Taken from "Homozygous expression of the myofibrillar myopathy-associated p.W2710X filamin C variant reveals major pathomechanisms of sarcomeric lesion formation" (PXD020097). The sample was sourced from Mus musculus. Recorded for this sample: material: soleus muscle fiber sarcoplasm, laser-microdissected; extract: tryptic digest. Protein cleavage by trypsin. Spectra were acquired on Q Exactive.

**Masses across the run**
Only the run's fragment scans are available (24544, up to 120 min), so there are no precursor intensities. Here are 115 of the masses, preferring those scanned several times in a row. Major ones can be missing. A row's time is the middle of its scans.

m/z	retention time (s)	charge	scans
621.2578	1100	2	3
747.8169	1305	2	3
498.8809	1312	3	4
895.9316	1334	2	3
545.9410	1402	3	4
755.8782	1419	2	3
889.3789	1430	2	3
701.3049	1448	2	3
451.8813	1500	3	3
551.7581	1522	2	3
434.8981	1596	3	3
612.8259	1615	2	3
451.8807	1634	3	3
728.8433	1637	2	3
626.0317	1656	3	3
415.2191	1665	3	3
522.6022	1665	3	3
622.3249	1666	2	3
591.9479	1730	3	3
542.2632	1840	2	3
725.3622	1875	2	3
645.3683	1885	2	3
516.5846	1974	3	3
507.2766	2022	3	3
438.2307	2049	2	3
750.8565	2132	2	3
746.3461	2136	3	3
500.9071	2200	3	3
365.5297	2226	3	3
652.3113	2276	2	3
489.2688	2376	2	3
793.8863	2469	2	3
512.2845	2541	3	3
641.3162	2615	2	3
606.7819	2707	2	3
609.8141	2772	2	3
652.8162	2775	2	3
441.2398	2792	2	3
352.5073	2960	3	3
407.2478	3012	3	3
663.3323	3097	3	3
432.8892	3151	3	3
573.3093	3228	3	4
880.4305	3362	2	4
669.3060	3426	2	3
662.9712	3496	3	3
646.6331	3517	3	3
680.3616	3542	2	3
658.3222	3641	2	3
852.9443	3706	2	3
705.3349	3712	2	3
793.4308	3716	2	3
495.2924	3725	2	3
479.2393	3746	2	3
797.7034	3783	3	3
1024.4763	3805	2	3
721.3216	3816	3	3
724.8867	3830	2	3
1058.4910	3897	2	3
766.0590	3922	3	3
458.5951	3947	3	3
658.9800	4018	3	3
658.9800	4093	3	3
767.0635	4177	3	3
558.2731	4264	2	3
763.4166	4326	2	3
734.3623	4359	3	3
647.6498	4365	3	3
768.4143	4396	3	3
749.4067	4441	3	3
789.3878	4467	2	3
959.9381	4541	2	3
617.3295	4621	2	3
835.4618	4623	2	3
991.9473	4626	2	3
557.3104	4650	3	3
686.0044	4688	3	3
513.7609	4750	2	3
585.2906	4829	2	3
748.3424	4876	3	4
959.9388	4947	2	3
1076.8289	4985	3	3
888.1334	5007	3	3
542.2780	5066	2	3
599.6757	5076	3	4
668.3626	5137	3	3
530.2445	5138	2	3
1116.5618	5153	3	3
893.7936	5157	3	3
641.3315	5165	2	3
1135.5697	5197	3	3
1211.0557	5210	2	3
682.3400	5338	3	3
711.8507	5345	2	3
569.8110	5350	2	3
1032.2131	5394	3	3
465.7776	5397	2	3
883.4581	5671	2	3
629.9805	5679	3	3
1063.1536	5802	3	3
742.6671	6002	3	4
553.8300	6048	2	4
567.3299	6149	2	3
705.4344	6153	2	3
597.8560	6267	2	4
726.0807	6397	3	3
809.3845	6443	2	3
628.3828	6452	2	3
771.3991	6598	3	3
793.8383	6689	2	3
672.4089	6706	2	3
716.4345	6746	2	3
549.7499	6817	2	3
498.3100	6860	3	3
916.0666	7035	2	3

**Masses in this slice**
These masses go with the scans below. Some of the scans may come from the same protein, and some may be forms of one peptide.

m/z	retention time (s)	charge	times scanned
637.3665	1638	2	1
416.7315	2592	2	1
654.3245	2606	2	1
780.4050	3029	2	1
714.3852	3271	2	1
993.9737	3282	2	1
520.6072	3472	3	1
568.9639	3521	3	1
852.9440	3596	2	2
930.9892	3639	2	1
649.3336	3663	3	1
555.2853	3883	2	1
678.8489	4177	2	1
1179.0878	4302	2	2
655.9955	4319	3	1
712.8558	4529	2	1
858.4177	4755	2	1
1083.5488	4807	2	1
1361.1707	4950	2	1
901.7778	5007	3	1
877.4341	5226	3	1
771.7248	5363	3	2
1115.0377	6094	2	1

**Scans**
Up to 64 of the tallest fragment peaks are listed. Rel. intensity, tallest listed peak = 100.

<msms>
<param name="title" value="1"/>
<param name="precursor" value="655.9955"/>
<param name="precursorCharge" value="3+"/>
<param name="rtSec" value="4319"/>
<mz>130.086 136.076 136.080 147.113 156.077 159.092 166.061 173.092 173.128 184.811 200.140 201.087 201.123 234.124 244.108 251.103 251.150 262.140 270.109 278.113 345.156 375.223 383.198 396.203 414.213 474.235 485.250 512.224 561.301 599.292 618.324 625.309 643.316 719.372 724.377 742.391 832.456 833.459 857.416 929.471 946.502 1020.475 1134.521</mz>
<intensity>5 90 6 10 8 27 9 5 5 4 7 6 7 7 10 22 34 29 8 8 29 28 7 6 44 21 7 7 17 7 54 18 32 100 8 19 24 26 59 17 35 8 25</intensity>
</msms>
Top candidate: IHYAGTVDYNITGWLDK
Reliability: 99%
Alternative assignments: nothing close
From: Myosin-2 (Myh2, G3UW82)
Peak labels:
719.372  y6
136.076  Y immonium
857.416  b8
618.324  y5
414.213  b3
946.502  y8
251.150  b2
643.316  b6
345.156  int. TGW
262.140  y2
375.223  y3
159.092  W immonium
1134.521  b10
832.456  y7
742.391  b7
625.309  b6-H2O
929.471  y8-NH3
561.301  y4
147.113  y1
244.108  int. GW
278.113  int. YN
1020.475  b9
724.377  b7-H2O
485.250  b4
201.123  int. TV
234.124  b4-H2O^2+
396.203  b3-H2O
173.128  int. TV-CO
130.086  y1-NH3

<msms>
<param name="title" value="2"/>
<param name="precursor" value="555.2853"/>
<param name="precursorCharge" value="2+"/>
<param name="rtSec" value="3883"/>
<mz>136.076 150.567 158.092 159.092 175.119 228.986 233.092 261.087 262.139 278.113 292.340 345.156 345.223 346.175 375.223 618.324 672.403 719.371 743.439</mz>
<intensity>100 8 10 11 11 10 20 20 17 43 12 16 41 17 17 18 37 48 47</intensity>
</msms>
Relative to scan 1, the neutral mass is about 856.41 Da lighter. The peaks in common include scan 1's y2, y3, y5 and y6. Moved by the same mass: scan 1's b10 to 278.113 (b2 here).
Top candidate: YNITGWLDK
Reliability: 99%
Alternative assignments: nothing close
From: Myosin-2 (Myh2, G3UW82) (or a close relative)
Peak labels:
136.076  Y immonium
719.371  y6
278.113  b2
261.087  b2-NH3
618.324  y5
375.223  y3
262.139  y2
345.156  int. TGW
159.092  W immonium

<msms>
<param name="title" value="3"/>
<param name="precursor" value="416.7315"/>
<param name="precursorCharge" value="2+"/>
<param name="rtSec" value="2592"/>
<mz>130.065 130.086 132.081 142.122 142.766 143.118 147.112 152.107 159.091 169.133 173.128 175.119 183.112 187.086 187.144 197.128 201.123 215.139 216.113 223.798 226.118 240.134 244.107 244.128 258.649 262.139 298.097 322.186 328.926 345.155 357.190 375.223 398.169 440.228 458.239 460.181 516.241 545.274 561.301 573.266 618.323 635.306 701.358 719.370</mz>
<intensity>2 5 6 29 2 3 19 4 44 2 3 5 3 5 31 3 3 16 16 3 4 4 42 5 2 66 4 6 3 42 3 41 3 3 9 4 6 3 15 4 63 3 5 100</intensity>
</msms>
Compared with scan 2, this peptide measures about 277.11 Da lighter. Recurring here: scan 2's y2, y3, y5 and y6.
Top candidate: ITGWLDK
Reliability: 99%
Alternative assignments: nothing close
From: Myosin-2 (Myh2, G3UW82) (or a close relative)
Peak labels:
719.370  y6
262.139  y2
618.323  y5
159.091  W immonium
244.107  int. GW
345.155  int. TGW
375.223  y3
187.144  a2
147.112  y1
216.113  int. GW-CO
215.139  b2
561.301  y4
458.239  b4
701.358  y6-H2O
244.128  y2-H2O
130.086  y1-NH3
440.228  b4-H2O
197.128  b2-H2O
357.190  int. GWL

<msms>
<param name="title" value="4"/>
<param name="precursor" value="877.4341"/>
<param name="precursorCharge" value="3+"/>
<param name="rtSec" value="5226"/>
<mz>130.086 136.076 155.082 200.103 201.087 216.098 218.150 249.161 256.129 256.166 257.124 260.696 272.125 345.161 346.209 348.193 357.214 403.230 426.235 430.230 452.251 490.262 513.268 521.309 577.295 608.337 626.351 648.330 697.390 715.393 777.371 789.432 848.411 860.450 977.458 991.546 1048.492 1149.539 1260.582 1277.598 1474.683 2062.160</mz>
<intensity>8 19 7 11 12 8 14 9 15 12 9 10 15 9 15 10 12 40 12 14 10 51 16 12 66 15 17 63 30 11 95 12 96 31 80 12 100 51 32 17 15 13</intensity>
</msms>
Top candidate: SSVK(fo)TLAYLFSGAQTAEAEASSGGAAK
Reliability: 90%
Alternative assignments: nothing close
From: Myosin-2 (Myh2, G3UW82)
Peak labels:
1048.492  y12
848.411  y10
777.371  y9
977.458  y11
577.295  y7
648.330  y8
1149.539  y13
490.262  y6
403.230  y5
860.450  b8-H2O
697.390  b7-H2O
136.076  Y immonium
1277.598  y14
626.351  b6-H2O
513.268  b5-H2O
272.125  int. AEA
346.209  y4
1474.683  y17-H2O
256.129  b3-H2O
430.230  b4
218.150  y2
357.214  int. VK(fo)T
201.087  int. AE
991.546  b9
256.166  int. VK(fo)
715.393  b7
200.103  int. AQ
348.193  int. LAY
257.124  int. GAQ
216.098  int. SGA
130.086  y1-NH3

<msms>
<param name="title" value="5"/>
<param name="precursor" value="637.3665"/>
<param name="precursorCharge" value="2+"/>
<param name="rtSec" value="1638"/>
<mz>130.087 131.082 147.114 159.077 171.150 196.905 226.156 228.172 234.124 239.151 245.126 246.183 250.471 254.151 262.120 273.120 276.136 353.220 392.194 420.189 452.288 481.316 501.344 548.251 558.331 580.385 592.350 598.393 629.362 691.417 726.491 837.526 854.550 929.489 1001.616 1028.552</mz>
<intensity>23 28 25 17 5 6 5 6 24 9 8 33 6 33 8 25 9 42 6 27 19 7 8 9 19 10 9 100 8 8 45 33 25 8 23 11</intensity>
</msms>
Top candidate: SANFQKPK(fo)VVK
Reliability: 90%
Alternative assignments: nothing close
From: Myosin-2 (Myh2, G3UW82)
Peak labels:
598.393  y5
726.491  y6
353.220  int. PK(fo)V
837.526  y7-NH3
246.183  y2
254.151  int. PK(fo)
131.082  a2
420.189  b4
854.550  y7
147.114  y1
273.120  b3
234.124  int. NF-CO
1001.616  y8
130.087  y1-NH3
558.331  y9^2+
452.288  int. PK(fo)VV
159.077  b2
1028.552  b9
548.251  b5
276.136  int. FQ
245.126  a3
262.120  int. NF
929.489  b8
501.344  y4
481.316  int. KPK(fo)V
392.194  a4
228.172  y2-H2O
226.156  int. KP

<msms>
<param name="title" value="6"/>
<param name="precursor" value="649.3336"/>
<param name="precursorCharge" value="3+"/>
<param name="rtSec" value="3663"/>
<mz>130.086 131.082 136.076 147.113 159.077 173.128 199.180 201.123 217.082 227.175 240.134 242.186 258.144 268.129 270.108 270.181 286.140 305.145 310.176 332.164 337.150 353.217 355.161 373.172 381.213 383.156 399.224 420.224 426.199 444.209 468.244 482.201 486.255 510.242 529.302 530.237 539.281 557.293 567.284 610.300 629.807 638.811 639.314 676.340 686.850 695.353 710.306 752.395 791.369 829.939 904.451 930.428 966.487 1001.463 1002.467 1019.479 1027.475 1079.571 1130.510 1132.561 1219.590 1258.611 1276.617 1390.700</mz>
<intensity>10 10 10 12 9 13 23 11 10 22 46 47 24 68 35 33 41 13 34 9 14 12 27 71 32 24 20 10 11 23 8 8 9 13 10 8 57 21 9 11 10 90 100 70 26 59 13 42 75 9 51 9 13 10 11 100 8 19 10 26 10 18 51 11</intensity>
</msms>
Top candidate: ASEK(fo)LLGSIDIDHTQYK
Reliability: 90%
Alternative assignments: nothing close
From: Myosin-2 (Myh2, G3UW82) (or a close relative)
Peak labels:
639.314  y11^2+ iso1
1019.479  y8
638.811  y11^2+
791.369  y6
373.172  int. SEK(fo)
676.340  y5
268.129  int. EK(fo)-H2O
695.353  y12^2+
539.281  y4
1276.617  y11
904.451  y7
242.186  int. K(fo)L-CO
240.134  int. LGS-H2O
286.140  int. EK(fo)
270.108  b3-H2O
310.176  y2
270.181  int. K(fo)L
381.213  int. EK(fo)L-H2O
355.161  int. SEK(fo)-H2O
1132.561  y9
258.144  int. LGS
199.180  int. LL-CO
444.209  b4
227.175  int. LL
557.293  b5
399.224  int. EK(fo)L
1258.611  y11-H2O
510.242  y8^2+
173.128  int. SI-CO
147.113  y1
426.199  b4-H2O
610.300  y10^2+
201.123  int. SI
1002.467  y8-H2O iso1
130.086  y1-NH3
1219.590  y10
136.076  Y immonium
1001.463  y8-H2O
420.224  y3-H2O
217.082  int. SE
629.807  y11-H2O^2+
131.082  a2
829.939  y14^2+
159.077  b2
486.255  int. SEK(fo)L
530.237  int. HTQY
482.201  int. DHTQ

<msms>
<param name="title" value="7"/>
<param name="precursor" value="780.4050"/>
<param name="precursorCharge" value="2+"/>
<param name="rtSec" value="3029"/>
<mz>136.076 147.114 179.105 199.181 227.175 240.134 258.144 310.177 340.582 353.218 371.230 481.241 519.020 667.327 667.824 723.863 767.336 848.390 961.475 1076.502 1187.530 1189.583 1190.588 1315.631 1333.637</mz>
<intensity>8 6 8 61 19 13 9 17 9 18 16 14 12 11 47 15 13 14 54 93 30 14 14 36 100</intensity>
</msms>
Top candidate: LLGSIDIDH(cam)TQYK
Reliability: 60%
Alternative assignments: LLGSIDID(cam)HTQYK (confidence 10%)
Too few site-determining ions to place the modification firmly.
From: Myosin-2 (Myh2, G3UW82) (or a close relative), if the peptide is right
Peak labels for the leading candidate:
1333.637  y11
1076.502  y8
199.181  a2
961.475  y7
1315.631  y11-H2O
227.175  b2
353.218  b4-H2O
310.177  y2
371.230  b4
723.863  y12^2+
1190.588  y9 iso1
481.241  y7^2+
1189.583  y9
848.390  y6
240.134  int. LGS-H2O
667.327  y11^2+
258.144  int. LGS
136.076  Y immonium
147.114  y1

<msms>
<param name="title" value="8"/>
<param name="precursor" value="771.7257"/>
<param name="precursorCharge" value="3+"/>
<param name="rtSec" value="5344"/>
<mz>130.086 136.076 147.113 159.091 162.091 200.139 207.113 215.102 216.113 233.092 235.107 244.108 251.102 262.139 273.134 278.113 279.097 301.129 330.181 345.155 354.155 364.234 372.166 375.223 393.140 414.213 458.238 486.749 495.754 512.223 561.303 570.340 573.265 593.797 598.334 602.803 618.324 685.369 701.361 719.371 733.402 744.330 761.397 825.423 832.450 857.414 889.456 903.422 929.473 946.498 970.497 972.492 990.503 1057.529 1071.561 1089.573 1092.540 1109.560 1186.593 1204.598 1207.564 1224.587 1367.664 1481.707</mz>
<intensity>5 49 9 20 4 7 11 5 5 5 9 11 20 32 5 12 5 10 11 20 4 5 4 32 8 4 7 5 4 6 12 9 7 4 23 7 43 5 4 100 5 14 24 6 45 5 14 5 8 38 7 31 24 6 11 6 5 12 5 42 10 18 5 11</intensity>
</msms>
Relative to scan 1, this peptide measures about 347.19 Da heavier. Shared peaks include scan 1's y1, y2, y3, y4, y5, y6 and y8. Shifted by that mass: scan 1's b2 to 598.334 (b5 here), b3 to 761.397 (b6 here), b6 to 990.503 (b9 here), b7 to 1089.573 (b10 here), b8 to 1204.598 (b11 here).
Top candidate: FSLIHYAGTVDYNITGWLDK
Reliability: 99%
Alternative assignments: nothing close
From: Myosin-2 (Myh2, G3UW82)
Peak labels:
719.371  y6
136.076  Y immonium
618.324  y5
1204.598  b11
946.498  y8
262.139  y2
375.223  y3
972.492  b9-H2O
761.397  b6
990.503  b9
598.334  b5
159.091  W immonium
251.102  int. DY-CO
345.155  int. TGW
1224.587  y10
889.456  b8
561.303  y4
1109.560  y9
278.113  int. YN
1071.561  b10-H2O
330.181  b3-H2O
207.113  a2
244.108  int. GW
1481.707  b13
301.129  int. HY
1207.564  y10-NH3
147.113  y1
235.107  b2
570.340  a5
393.140  int. DYN
929.473  y8-NH3
458.238  int. ITGW
602.803  b11^2+
1089.573  b10
1092.540  y9-NH3
733.402  a6
486.749  b9-H2O^2+
1367.664  b12
130.086  y1-NH3
273.134  int. HY-CO
1186.593  b11-H2O
364.234  int. LIH
216.113  int. GW-CO
279.097  int. DY
215.102  int. VD
593.797  b11-H2O^2+
495.754  b9^2+
701.361  y6-H2O
372.166  int. HYA
414.213  int. IHY

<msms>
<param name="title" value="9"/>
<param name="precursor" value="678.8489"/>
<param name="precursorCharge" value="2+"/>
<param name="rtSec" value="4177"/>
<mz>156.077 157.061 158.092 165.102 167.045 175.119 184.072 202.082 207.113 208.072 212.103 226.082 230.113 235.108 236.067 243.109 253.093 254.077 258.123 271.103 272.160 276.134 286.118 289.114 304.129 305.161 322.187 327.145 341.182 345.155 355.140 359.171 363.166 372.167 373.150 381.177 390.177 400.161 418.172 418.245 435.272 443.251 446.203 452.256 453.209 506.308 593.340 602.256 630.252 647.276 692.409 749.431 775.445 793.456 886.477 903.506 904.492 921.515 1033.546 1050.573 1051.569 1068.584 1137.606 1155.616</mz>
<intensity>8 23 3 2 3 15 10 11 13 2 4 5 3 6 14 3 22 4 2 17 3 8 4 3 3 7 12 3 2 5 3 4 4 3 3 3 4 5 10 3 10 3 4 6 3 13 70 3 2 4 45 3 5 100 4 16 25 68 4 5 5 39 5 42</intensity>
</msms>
Top candidate: (cam)-GSSFQTVSALFR
Reliability: 70%
Alternative assignments: nothing close
From: Myosin-2 (Myh2, G3UW82) (or a close relative), if the peptide is right
Peak labels:
793.456  y7
593.340  y5
921.515  y8
692.409  y6
1155.616  y10
1068.584  y9
904.492  y8-NH3
271.103  b3-H2O
903.506  y8-H2O
175.119  y1
506.308  y4
207.113  int. SF-CO
322.187  y2
202.082  b2
435.272  y3
184.072  b2-H2O
418.172  b4-H2O
276.134  int. FQ
305.161  y2-NH3
235.108  int. SF
452.256  y8-H2O^2+
1051.569  y9-H2O iso1
1137.606  y10-H2O
1050.573  y9-H2O
775.445  y7-H2O
345.155  int. SFQ-H2O
647.276  b6-H2O
212.103  int. QT-H2O
363.166  int. SFQ
289.114  b3
272.160  int. SAL
158.092  y1-NH3
230.113  int. QT
418.245  y3-NH3

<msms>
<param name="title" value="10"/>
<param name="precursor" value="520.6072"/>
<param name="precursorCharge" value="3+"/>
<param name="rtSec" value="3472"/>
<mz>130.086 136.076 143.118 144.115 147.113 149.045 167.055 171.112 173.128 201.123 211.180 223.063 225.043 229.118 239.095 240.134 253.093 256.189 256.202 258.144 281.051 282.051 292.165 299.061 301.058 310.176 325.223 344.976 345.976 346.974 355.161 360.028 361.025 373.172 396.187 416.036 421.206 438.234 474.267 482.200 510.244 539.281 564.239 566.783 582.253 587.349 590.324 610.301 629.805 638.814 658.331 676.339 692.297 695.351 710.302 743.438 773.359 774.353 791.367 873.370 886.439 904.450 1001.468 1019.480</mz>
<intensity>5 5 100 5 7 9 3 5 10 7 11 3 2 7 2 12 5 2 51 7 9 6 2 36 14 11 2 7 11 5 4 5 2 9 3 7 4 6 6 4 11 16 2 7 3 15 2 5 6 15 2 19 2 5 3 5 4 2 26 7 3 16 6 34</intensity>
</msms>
Against scan 6, this peptide measures about 386.18 Da lighter. Recurring here: scan 6's y5, y6, y7, y8, y8^2+, y10^2+, y11^2+ and y12^2+. Shifted by that mass: scan 6's b5 to 171.112 (b1 here).
Top candidate: (cam)-LLGSIDIDHTQYK
Reliability: 90%
Alternative assignments: nothing close
From: Myosin-2 (Myh2, G3UW82) (or a close relative)
Peak labels:
143.118  a1
256.202  a2
1019.480  y8
791.367  y6
676.339  y5
539.281  y4
904.450  y7
638.814  y11^2+
240.134  int. LGS-H2O
310.176  y2
510.244  y8^2+
173.128  int. SI-CO
373.172  int. GSID
201.123  int. SI
566.783  y9^2+
229.118  int. ID
258.144  int. LGS
147.113  y1
1001.468  y8-H2O
629.805  y11-H2O^2+
438.234  y3
610.301  y10^2+
695.351  y12^2+
130.086  y1-NH3
171.112  b1
136.076  Y immonium
253.093  int. DH
773.359  y6-H2O
482.200  int. DHTQ
421.206  y3-NH3
396.187  y6^2+
886.439  y7-H2O
292.165  y2-H2O
658.331  y5-H2O

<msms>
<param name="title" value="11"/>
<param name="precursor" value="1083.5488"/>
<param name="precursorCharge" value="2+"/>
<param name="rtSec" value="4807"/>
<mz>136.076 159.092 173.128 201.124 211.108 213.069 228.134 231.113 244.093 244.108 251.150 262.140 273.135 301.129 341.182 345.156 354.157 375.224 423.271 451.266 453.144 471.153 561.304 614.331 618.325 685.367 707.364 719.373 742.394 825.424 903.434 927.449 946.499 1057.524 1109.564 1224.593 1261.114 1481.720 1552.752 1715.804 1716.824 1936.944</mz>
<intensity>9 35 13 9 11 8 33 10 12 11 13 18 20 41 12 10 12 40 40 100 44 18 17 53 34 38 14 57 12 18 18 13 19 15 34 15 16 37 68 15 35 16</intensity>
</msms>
Against scan 8, the neutral mass is about 147.07 Da lighter. The peaks in common include that scan's y2, y3, y4, y5, y6, y8, y9 and y10. Moved by the same mass: that scan's b5 to 451.266 (b4 here), b6 to 614.331 (b5 here), b8 to 742.394 (b7 here), b11 to 1057.524 (b10 here).
Top candidate: SLIHYAGTVDYNITGWLDK
Reliability: 99%
Alternative assignments: nothing close
From: Myosin-2 (Myh2, G3UW82)
Peak labels:
451.266  b4
1552.752  y14
719.373  y6
614.331  b5
301.129  int. HY
423.271  a4
375.224  y3
685.367  b6
1481.720  y13
159.092  W immonium
1109.564  y9
618.325  y5
228.134  int. NI
273.135  int. HY-CO
946.499  y8
825.424  b8-H2O
262.140  y2
561.304  y4
1057.524  b10
1224.593  y10
251.150  int. IH
173.128  a2
742.394  b7
244.108  int. GW
345.156  int. TGW
201.124  b2
136.076  Y immonium

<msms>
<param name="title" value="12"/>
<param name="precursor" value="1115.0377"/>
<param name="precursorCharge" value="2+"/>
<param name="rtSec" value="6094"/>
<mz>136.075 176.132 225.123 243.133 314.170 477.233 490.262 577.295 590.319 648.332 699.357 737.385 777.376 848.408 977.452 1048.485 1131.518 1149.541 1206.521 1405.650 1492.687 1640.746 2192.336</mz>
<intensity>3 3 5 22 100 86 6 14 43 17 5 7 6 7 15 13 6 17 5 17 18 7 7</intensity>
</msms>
Against scan 4, the neutral mass is about 401.22 Da lighter. Recurring here: that scan's y6, y7, y8, y9, y10, y11, y12 and y13. Moved by the same mass: scan 4's b7 to 314.170 (b3 here), b9 to 590.319 (b5 here).
Top candidate: (fo)-TLAYLFSGAQTAEAEASSGGAAK
Reliability: 90%
Alternative assignments: nothing close
From: Myosin-2 (Myh2, G3UW82)
Peak labels:
314.170  b3
477.233  b4
590.319  b5
243.133  b2
1492.687  y17
648.332  y8
1405.650  y16
1149.541  y13
977.452  y11
577.295  y7
1048.485  y12
737.385  b6
848.408  y10
777.376  y9
490.262  y6
1131.518  y13-H2O
225.123  b2-H2O
136.075  Y immonium

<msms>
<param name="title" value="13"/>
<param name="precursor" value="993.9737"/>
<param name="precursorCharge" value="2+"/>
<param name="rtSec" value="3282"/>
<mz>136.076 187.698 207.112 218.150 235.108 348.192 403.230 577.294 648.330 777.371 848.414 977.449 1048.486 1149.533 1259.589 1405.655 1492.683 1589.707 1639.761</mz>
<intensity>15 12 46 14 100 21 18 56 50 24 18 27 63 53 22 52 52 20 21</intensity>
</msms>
Relative to scan 12, the neutral mass is about 242.13 Da lighter. Shared peaks include scan 12's y8, y9, y10, y11, y12, y13, y16 and y17. Moved by the same mass: that scan's b4 to 235.108 (b2 here), b5 to 348.192 (b3 here).
Top candidate: AYLFSGAQTAEAEASSGGAAK
Reliability: 99%
Alternative assignments: nothing close
From: Myosin-2 (Myh2, G3UW82)
Peak labels:
235.108  b2
1048.486  y12
577.294  y7
1149.533  y13
1405.655  y16
1492.683  y17
648.330  y8
207.112  a2
977.449  y11
777.371  y9
1259.589  y14-H2O
348.192  b3
1639.761  y18
848.414  y10
403.230  y5
136.076  Y immonium
218.150  y2

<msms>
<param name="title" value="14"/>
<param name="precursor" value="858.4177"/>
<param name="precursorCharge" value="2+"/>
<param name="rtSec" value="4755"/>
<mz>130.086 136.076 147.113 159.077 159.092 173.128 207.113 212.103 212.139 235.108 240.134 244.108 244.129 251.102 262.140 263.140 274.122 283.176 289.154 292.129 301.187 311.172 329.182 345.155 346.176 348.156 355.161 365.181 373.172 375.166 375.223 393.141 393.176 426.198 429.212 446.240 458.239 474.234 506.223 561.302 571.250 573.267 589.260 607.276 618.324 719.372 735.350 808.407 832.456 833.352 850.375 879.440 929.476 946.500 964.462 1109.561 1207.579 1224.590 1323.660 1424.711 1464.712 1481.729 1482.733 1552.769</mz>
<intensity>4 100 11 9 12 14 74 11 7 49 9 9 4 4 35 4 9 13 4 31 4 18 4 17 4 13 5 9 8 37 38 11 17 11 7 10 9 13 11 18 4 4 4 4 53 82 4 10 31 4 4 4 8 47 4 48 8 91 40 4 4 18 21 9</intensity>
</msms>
Relative to scan 1, this peptide measures about 250.14 Da lighter. The peaks in common include that scan's y1, y2, y3, y4, y5, y6, y7 and y8. Moved by the same mass: that scan's b4 to 235.108 (b2 here), b6 to 393.176 (b4 here), b8 to 607.276 (b6 here).
Top candidate: YAGTVDYNITGWLDK
Reliability: 99%
Alternative assignments: nothing close
From: Myosin-2 (Myh2, G3UW82) (or a close relative)
Peak labels:
136.076  Y immonium
1224.590  y10
719.372  y6
207.113  a2
618.324  y5
235.108  b2
1109.561  y9
946.500  y8
1323.660  y11
375.223  y3
375.166  b4-H2O
262.140  y2
832.456  y7
292.129  b3
1482.733  y13 iso1
561.302  y4
311.172  int. NIT-H2O
1481.729  y13
345.155  int. TGW
393.176  b4
474.234  b5-H2O
159.092  W immonium
506.223  int. DYNI
393.141  int. DYN
147.113  y1
458.239  int. ITGW
244.108  int. GW
365.181  a4
159.077  int. GT
274.122  b3-H2O
1552.769  y14
929.476  y8-NH3
373.172  int. GTVD
1424.711  y12
1464.712  y13-NH3
589.260  b6-H2O
130.086  y1-NH3
329.182  int. NIT
244.129  y2-H2O
607.276  b6

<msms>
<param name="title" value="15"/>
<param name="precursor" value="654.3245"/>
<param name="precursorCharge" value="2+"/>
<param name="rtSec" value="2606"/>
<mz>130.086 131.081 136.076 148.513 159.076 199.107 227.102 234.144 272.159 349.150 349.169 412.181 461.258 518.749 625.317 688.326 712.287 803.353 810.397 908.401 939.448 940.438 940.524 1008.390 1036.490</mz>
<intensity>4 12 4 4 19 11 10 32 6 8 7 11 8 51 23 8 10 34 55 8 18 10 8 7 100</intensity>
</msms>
Top candidate: SAIPEGQYIDSK
Reliability: 99%
Alternative assignments: nothing close
From: Myosin-2 (Myh2, G3UW82)
Peak labels:
1036.490  y9
810.397  y7
518.749  y9^2+
234.144  y2
625.317  y5
159.076  b2
131.081  a2
199.107  int. PE-CO
412.181  int. PEGQ
227.102  int. PE
688.326  int. PEGQYI
349.150  int. GQY
349.169  y3
272.159  b3
136.076  Y immonium
130.086  y1-NH3

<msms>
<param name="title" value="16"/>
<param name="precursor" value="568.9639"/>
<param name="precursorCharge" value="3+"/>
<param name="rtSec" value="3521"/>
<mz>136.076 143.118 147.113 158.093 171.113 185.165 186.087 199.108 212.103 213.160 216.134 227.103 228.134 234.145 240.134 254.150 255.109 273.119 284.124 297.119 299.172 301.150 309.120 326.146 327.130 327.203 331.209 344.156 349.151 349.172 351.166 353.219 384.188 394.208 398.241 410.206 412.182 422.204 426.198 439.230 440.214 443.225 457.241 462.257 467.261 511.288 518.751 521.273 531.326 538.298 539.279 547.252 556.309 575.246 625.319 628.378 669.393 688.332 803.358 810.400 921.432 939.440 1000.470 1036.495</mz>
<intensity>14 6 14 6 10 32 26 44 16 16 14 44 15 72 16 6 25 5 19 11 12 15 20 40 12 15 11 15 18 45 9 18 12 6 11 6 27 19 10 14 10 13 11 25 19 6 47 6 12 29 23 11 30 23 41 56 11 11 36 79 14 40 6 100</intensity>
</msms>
Against scan 15, this peptide measures about 397.24 Da heavier. The peaks in common include that scan's y2, y3, y5, y7, y9 and y9^2+. Moved by the same mass: scan 15's b2 to 556.309 (b6 here), b3 to 669.393 (b7 here).
Top candidate: VLNASAIPEGQYIDSK
Reliability: 99%
Alternative assignments: nothing close
From: Myosin-2 (Myh2, G3UW82)
Peak labels:
1036.495  y9
810.400  y7
234.145  y2
518.751  y9^2+
349.172  y3
227.103  int. PE
199.108  int. PE-CO
625.319  y5
939.440  y8
185.165  a2
556.309  b6
538.298  b6-H2O
412.182  int. PEGQ
186.087  int. NA
462.257  y4
255.109  int. NAS-H2O
575.246  int. PEGQY
539.279  b6-NH3
467.261  b5-H2O
284.124  int. PEG
349.151  int. GQY
213.160  b2
344.156  int. NASA
228.134  int. LN
327.203  b3
216.134  y2-H2O
921.432  y8-H2O
136.076  Y immonium
147.113  y1
299.172  int. LNA
398.241  b4
688.332  int. PEGQYI
669.393  b7
158.093  int. NA-CO
273.119  int. NAS

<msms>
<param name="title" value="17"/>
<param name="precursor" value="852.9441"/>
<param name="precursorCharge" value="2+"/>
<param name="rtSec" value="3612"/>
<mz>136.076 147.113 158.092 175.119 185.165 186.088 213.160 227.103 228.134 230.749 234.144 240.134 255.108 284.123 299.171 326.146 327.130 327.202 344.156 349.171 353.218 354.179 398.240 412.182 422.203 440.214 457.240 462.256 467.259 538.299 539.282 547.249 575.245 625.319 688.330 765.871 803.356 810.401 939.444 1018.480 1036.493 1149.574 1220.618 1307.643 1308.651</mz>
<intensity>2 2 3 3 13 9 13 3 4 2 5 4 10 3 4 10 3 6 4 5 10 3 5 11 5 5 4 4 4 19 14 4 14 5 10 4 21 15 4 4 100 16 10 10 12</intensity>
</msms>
The same neutral mass as scan 16, at another charge, but 2 min later. Shared peaks include scan 16's y1, y2, y3, y4, y5, y7, y8 and y9.
Top candidate: VLNASAIPEGQYIDSK
Reliability: 99%
Alternative assignments: nothing close
From: Myosin-2 (Myh2, G3UW82)
Peak labels:
1036.493  y9
538.299  b6-H2O
1149.574  y10
810.401  y7
575.245  int. PEGQY
539.282  b6-NH3
185.165  a2
213.160  b2
1308.651  y12 iso1
412.182  int. PEGQ
1307.643  y12
688.330  int. PEGQYI
1220.618  y11
186.088  int. NA
327.202  b3
234.144  y2
349.171  y3
625.319  y5
398.240  b4
228.134  int. LN
1018.480  y9-H2O
467.259  b5-H2O
462.256  y4
344.156  int. NASA
299.171  int. LNA
939.444  y8
158.092  int. NA-CO
227.103  int. PE
284.123  int. PEG
147.113  y1
136.076  Y immonium

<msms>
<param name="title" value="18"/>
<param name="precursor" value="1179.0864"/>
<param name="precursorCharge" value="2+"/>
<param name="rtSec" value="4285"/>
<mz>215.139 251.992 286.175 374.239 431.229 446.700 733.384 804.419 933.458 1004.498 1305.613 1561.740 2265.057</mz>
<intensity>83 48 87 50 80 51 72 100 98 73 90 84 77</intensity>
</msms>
Top candidate: TLAYLFSGAQTAEAEASSGGAAK(fo)K
Reliability: 40%
Alternative assignments: nothing close
From: Myosin-2 (Myh2, G3UW82), if the peptide is right
Peak labels:
804.419  y9
933.458  y10
1305.613  y14
286.175  b3
1561.740  y17
215.139  b2
431.229  b4-H2O
1004.498  y11
733.384  y8
374.239  y3

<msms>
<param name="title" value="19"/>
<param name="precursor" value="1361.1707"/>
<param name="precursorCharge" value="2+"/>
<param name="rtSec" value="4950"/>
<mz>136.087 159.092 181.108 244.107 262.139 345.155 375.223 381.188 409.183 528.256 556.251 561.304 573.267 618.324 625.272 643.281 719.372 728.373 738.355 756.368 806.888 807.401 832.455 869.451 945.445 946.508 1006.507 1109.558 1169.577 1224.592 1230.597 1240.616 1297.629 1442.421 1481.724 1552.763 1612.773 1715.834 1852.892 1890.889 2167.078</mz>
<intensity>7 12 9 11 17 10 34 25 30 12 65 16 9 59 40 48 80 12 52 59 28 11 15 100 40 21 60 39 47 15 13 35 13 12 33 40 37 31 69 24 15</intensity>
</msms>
Relative to scan 8, the neutral mass is about 408.17 Da heavier. Recurring here: that scan's y2, y3, y4, y5, y6, y8, y9 and y10. Shifted by that mass: that scan's b2 to 643.281 (b6 here), b5 to 1006.507 (b9 here), b6 to 1169.577 (b10 here), b8 to 1297.629 (b12 here), b11 to 1612.773 (b15 here).
Top candidate: AEAHFSLIHYAGTVDYNITGWLDK
Reliability: 99%
Alternative assignments: nothing close
From: Myosin-2 (Myh2, G3UW82)
Peak labels:
869.451  b8
719.372  y6
1852.892  y16
556.251  b5
1006.507  b9
618.324  y5
756.368  b7
738.355  b7-H2O
643.281  b6
1169.577  b10
945.445  b17^2+
625.272  b6-H2O
1552.763  y14
1109.558  y9
1612.773  b15
1240.616  b11
375.223  y3
1481.724  y13
1715.834  y15
409.183  b4
806.888  b15^2+
381.188  a4
946.508  y8
262.139  y2
561.304  y4
1224.592  y10
832.455  y7
1297.629  b12
1230.597  b22^2+
728.373  a7
528.256  a5
159.092  W immonium
244.107  int. GW
345.155  int. TGW

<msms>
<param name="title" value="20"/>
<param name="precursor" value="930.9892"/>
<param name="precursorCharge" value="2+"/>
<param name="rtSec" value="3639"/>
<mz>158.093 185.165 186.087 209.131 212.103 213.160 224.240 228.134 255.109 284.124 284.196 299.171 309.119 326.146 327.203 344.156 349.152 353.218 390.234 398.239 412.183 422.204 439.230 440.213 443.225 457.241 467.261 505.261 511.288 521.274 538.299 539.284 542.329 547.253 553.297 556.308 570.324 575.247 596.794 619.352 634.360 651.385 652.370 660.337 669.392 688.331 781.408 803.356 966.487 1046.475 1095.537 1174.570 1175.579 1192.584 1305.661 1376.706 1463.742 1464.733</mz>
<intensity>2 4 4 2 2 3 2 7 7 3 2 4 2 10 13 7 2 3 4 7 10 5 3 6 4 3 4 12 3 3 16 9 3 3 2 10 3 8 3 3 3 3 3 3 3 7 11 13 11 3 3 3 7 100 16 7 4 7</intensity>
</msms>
Against scan 17, this peptide measures about 156.09 Da heavier. Shared peaks include that scan's b2, b3 and b4. Shifted by that mass: scan 17's y2 to 390.234 (y3 here), y3 to 505.261 (y4 here), y5 to 781.408 (y6 here), y7 to 966.487 (y8 here), y8 to 1095.537 (y9 here).
Top candidate: VLNASAIPEGQYIDSK(fo)K
Reliability: 85%
Alternative assignments: nothing close
From: Myosin-2 (Myh2, G3UW82)
Peak labels:
1192.584  y10
1305.661  y11
538.299  b6-H2O
327.203  b3
505.261  y4
966.487  y8
781.408  y6
556.308  b6
412.183  int. PEGQ
539.284  b6-NH3
575.247  int. PEGQY
344.156  int. NASA
398.239  b4
1376.706  y12
688.331  int. PEGQYI
228.134  int. LN
390.234  y3
185.165  a2
467.261  b5-H2O
186.087  int. NA
1463.742  y13
299.171  int. LNA
596.794  y10^2+
652.370  b7-NH3
1095.537  y9
651.385  b7-H2O
213.160  b2
669.392  b7
284.124  int. PEG
1174.570  y10-H2O
349.152  int. GQY
158.093  int. NA-CO

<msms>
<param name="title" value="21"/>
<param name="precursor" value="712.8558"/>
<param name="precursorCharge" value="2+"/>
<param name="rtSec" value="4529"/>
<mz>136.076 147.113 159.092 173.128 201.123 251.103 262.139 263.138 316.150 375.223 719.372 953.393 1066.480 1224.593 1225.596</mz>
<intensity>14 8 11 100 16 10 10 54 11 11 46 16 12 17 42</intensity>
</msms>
Relative to scan 14, this peptide measures about 291.12 Da lighter. The peaks in common include scan 14's y1, y2, y3, y6 and y10. Moved by the same mass: that scan's b6 to 316.150 (b3 here).
Top candidate: TVDYNITGWLDK
Reliability: 99%
Alternative assignments: nothing close
From: Myosin-2 (Myh2, G3UW82) (or a close relative)
Peak labels:
173.128  a2
719.372  y6
1224.593  y10
201.123  b2
136.076  Y immonium
159.092  W immonium
375.223  y3
316.150  b3
262.139  y2
147.113  y1

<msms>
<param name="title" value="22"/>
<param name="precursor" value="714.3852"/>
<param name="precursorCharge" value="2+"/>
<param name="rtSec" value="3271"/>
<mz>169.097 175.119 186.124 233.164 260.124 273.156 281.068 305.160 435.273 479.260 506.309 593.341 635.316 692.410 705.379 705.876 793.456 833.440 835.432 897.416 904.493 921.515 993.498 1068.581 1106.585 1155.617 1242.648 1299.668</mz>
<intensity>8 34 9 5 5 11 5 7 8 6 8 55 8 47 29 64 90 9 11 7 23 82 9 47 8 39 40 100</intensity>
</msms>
Top candidate: KGSSFQTVSALFR
Reliability: 99%
Alternative assignments: nothing close
From: Myosin-2 (Myh2, G3UW82) (or a close relative)
Peak labels:
1299.668  y12
793.456  y7
921.515  y8
705.876  precursor-NH3^2+
593.341  y5
692.410  y6
1068.581  y9
1242.648  y11
1155.617  y10
175.119  y1
705.379  precursor-H2O^2+
904.493  y8-NH3
273.156  b3
835.432  b8
993.498  b10
186.124  b2
1106.585  b11
435.273  y3
506.309  y4
635.316  b6
169.097  b2-NH3
305.160  y2-NH3

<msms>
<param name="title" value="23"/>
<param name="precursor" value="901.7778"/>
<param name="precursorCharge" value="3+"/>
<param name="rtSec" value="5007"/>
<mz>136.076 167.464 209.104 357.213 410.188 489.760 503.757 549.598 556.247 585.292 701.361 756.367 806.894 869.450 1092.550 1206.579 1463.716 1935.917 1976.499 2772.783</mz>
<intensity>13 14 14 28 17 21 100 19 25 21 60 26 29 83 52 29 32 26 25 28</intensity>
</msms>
Top candidate: AEAHFSLIHYAGTVDYNITGWLD(-h2o)K
Reliability: 35%
Alternative assignments: nothing close
From: Myosin-2 (Myh2, G3UW82), if the peptide is right
Peak labels:
503.757  b9^2+
869.450  b8
701.361  y6
1463.716  y13
1206.579  y10
806.894  b15^2+
357.213  y3
756.367  b7
556.247  b5
585.292  b10^2+
209.104  int. AH
136.076  Y immonium

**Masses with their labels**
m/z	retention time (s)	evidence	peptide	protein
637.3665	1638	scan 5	SANFQKPK(fo)VVK	Myh2
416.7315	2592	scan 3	ITGWLDK	Myh2 (or a close relative)
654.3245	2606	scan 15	SAIPEGQYIDSK	Myh2
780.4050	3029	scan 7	LLGSIDIDH(cam)TQYK (uncertain)	Myh2 (or a close relative), if the peptide is right
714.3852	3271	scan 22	KGSSFQTVSALFR	Myh2 (or a close relative)
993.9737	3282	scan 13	AYLFSGAQTAEAEASSGGAAK	Myh2
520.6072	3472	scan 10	(cam)-LLGSIDIDHTQYK	Myh2 (or a close relative)
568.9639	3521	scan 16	VLNASAIPEGQYIDSK	Myh2
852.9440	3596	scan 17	VLNASAIPEGQYIDSK	Myh2
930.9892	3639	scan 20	VLNASAIPEGQYIDSK(fo)K	Myh2
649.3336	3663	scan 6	ASEK(fo)LLGSIDIDHTQYK	Myh2 (or a close relative)
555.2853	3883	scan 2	YNITGWLDK	Myh2 (or a close relative)
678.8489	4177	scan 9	(cam)-GSSFQTVSALFR (uncertain)	Myh2 (or a close relative), if the peptide is right
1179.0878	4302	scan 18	TLAYLFSGAQTAEAEASSGGAAK(fo)K (only a guess)	Myh2, if the peptide is right
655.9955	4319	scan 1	IHYAGTVDYNITGWLDK	Myh2
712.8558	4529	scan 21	TVDYNITGWLDK	Myh2 (or a close relative)
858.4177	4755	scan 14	YAGTVDYNITGWLDK	Myh2 (or a close relative)
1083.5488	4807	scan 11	SLIHYAGTVDYNITGWLDK	Myh2
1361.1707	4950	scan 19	AEAHFSLIHYAGTVDYNITGWLDK	Myh2
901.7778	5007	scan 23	AEAHFSLIHYAGTVDYNITGWLD(-h2o)K (only a guess)	Myh2, if the peptide is right
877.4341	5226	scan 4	SSVK(fo)TLAYLFSGAQTAEAEASSGGAAK	Myh2
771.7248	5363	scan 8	FSLIHYAGTVDYNITGWLDK	Myh2
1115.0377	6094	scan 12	(fo)-TLAYLFSGAQTAEAEASSGGAAK	Myh2

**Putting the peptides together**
- Scans 1, 2, 3, 4, 5, 6, 8, 10, 11, 12, 13, 14, 15, 16, 17, 19, 20, 21 and 22: 18 peptides of Myosin-2 (Myh2, G3UW82). These scans cover residues 563-573, 576-599, 615-641, 647-659 and 731-764 of its 1942 residues. 7 of the peptides could also come from a close relative. Scans 7, 9, 18 and 23 may belong here too.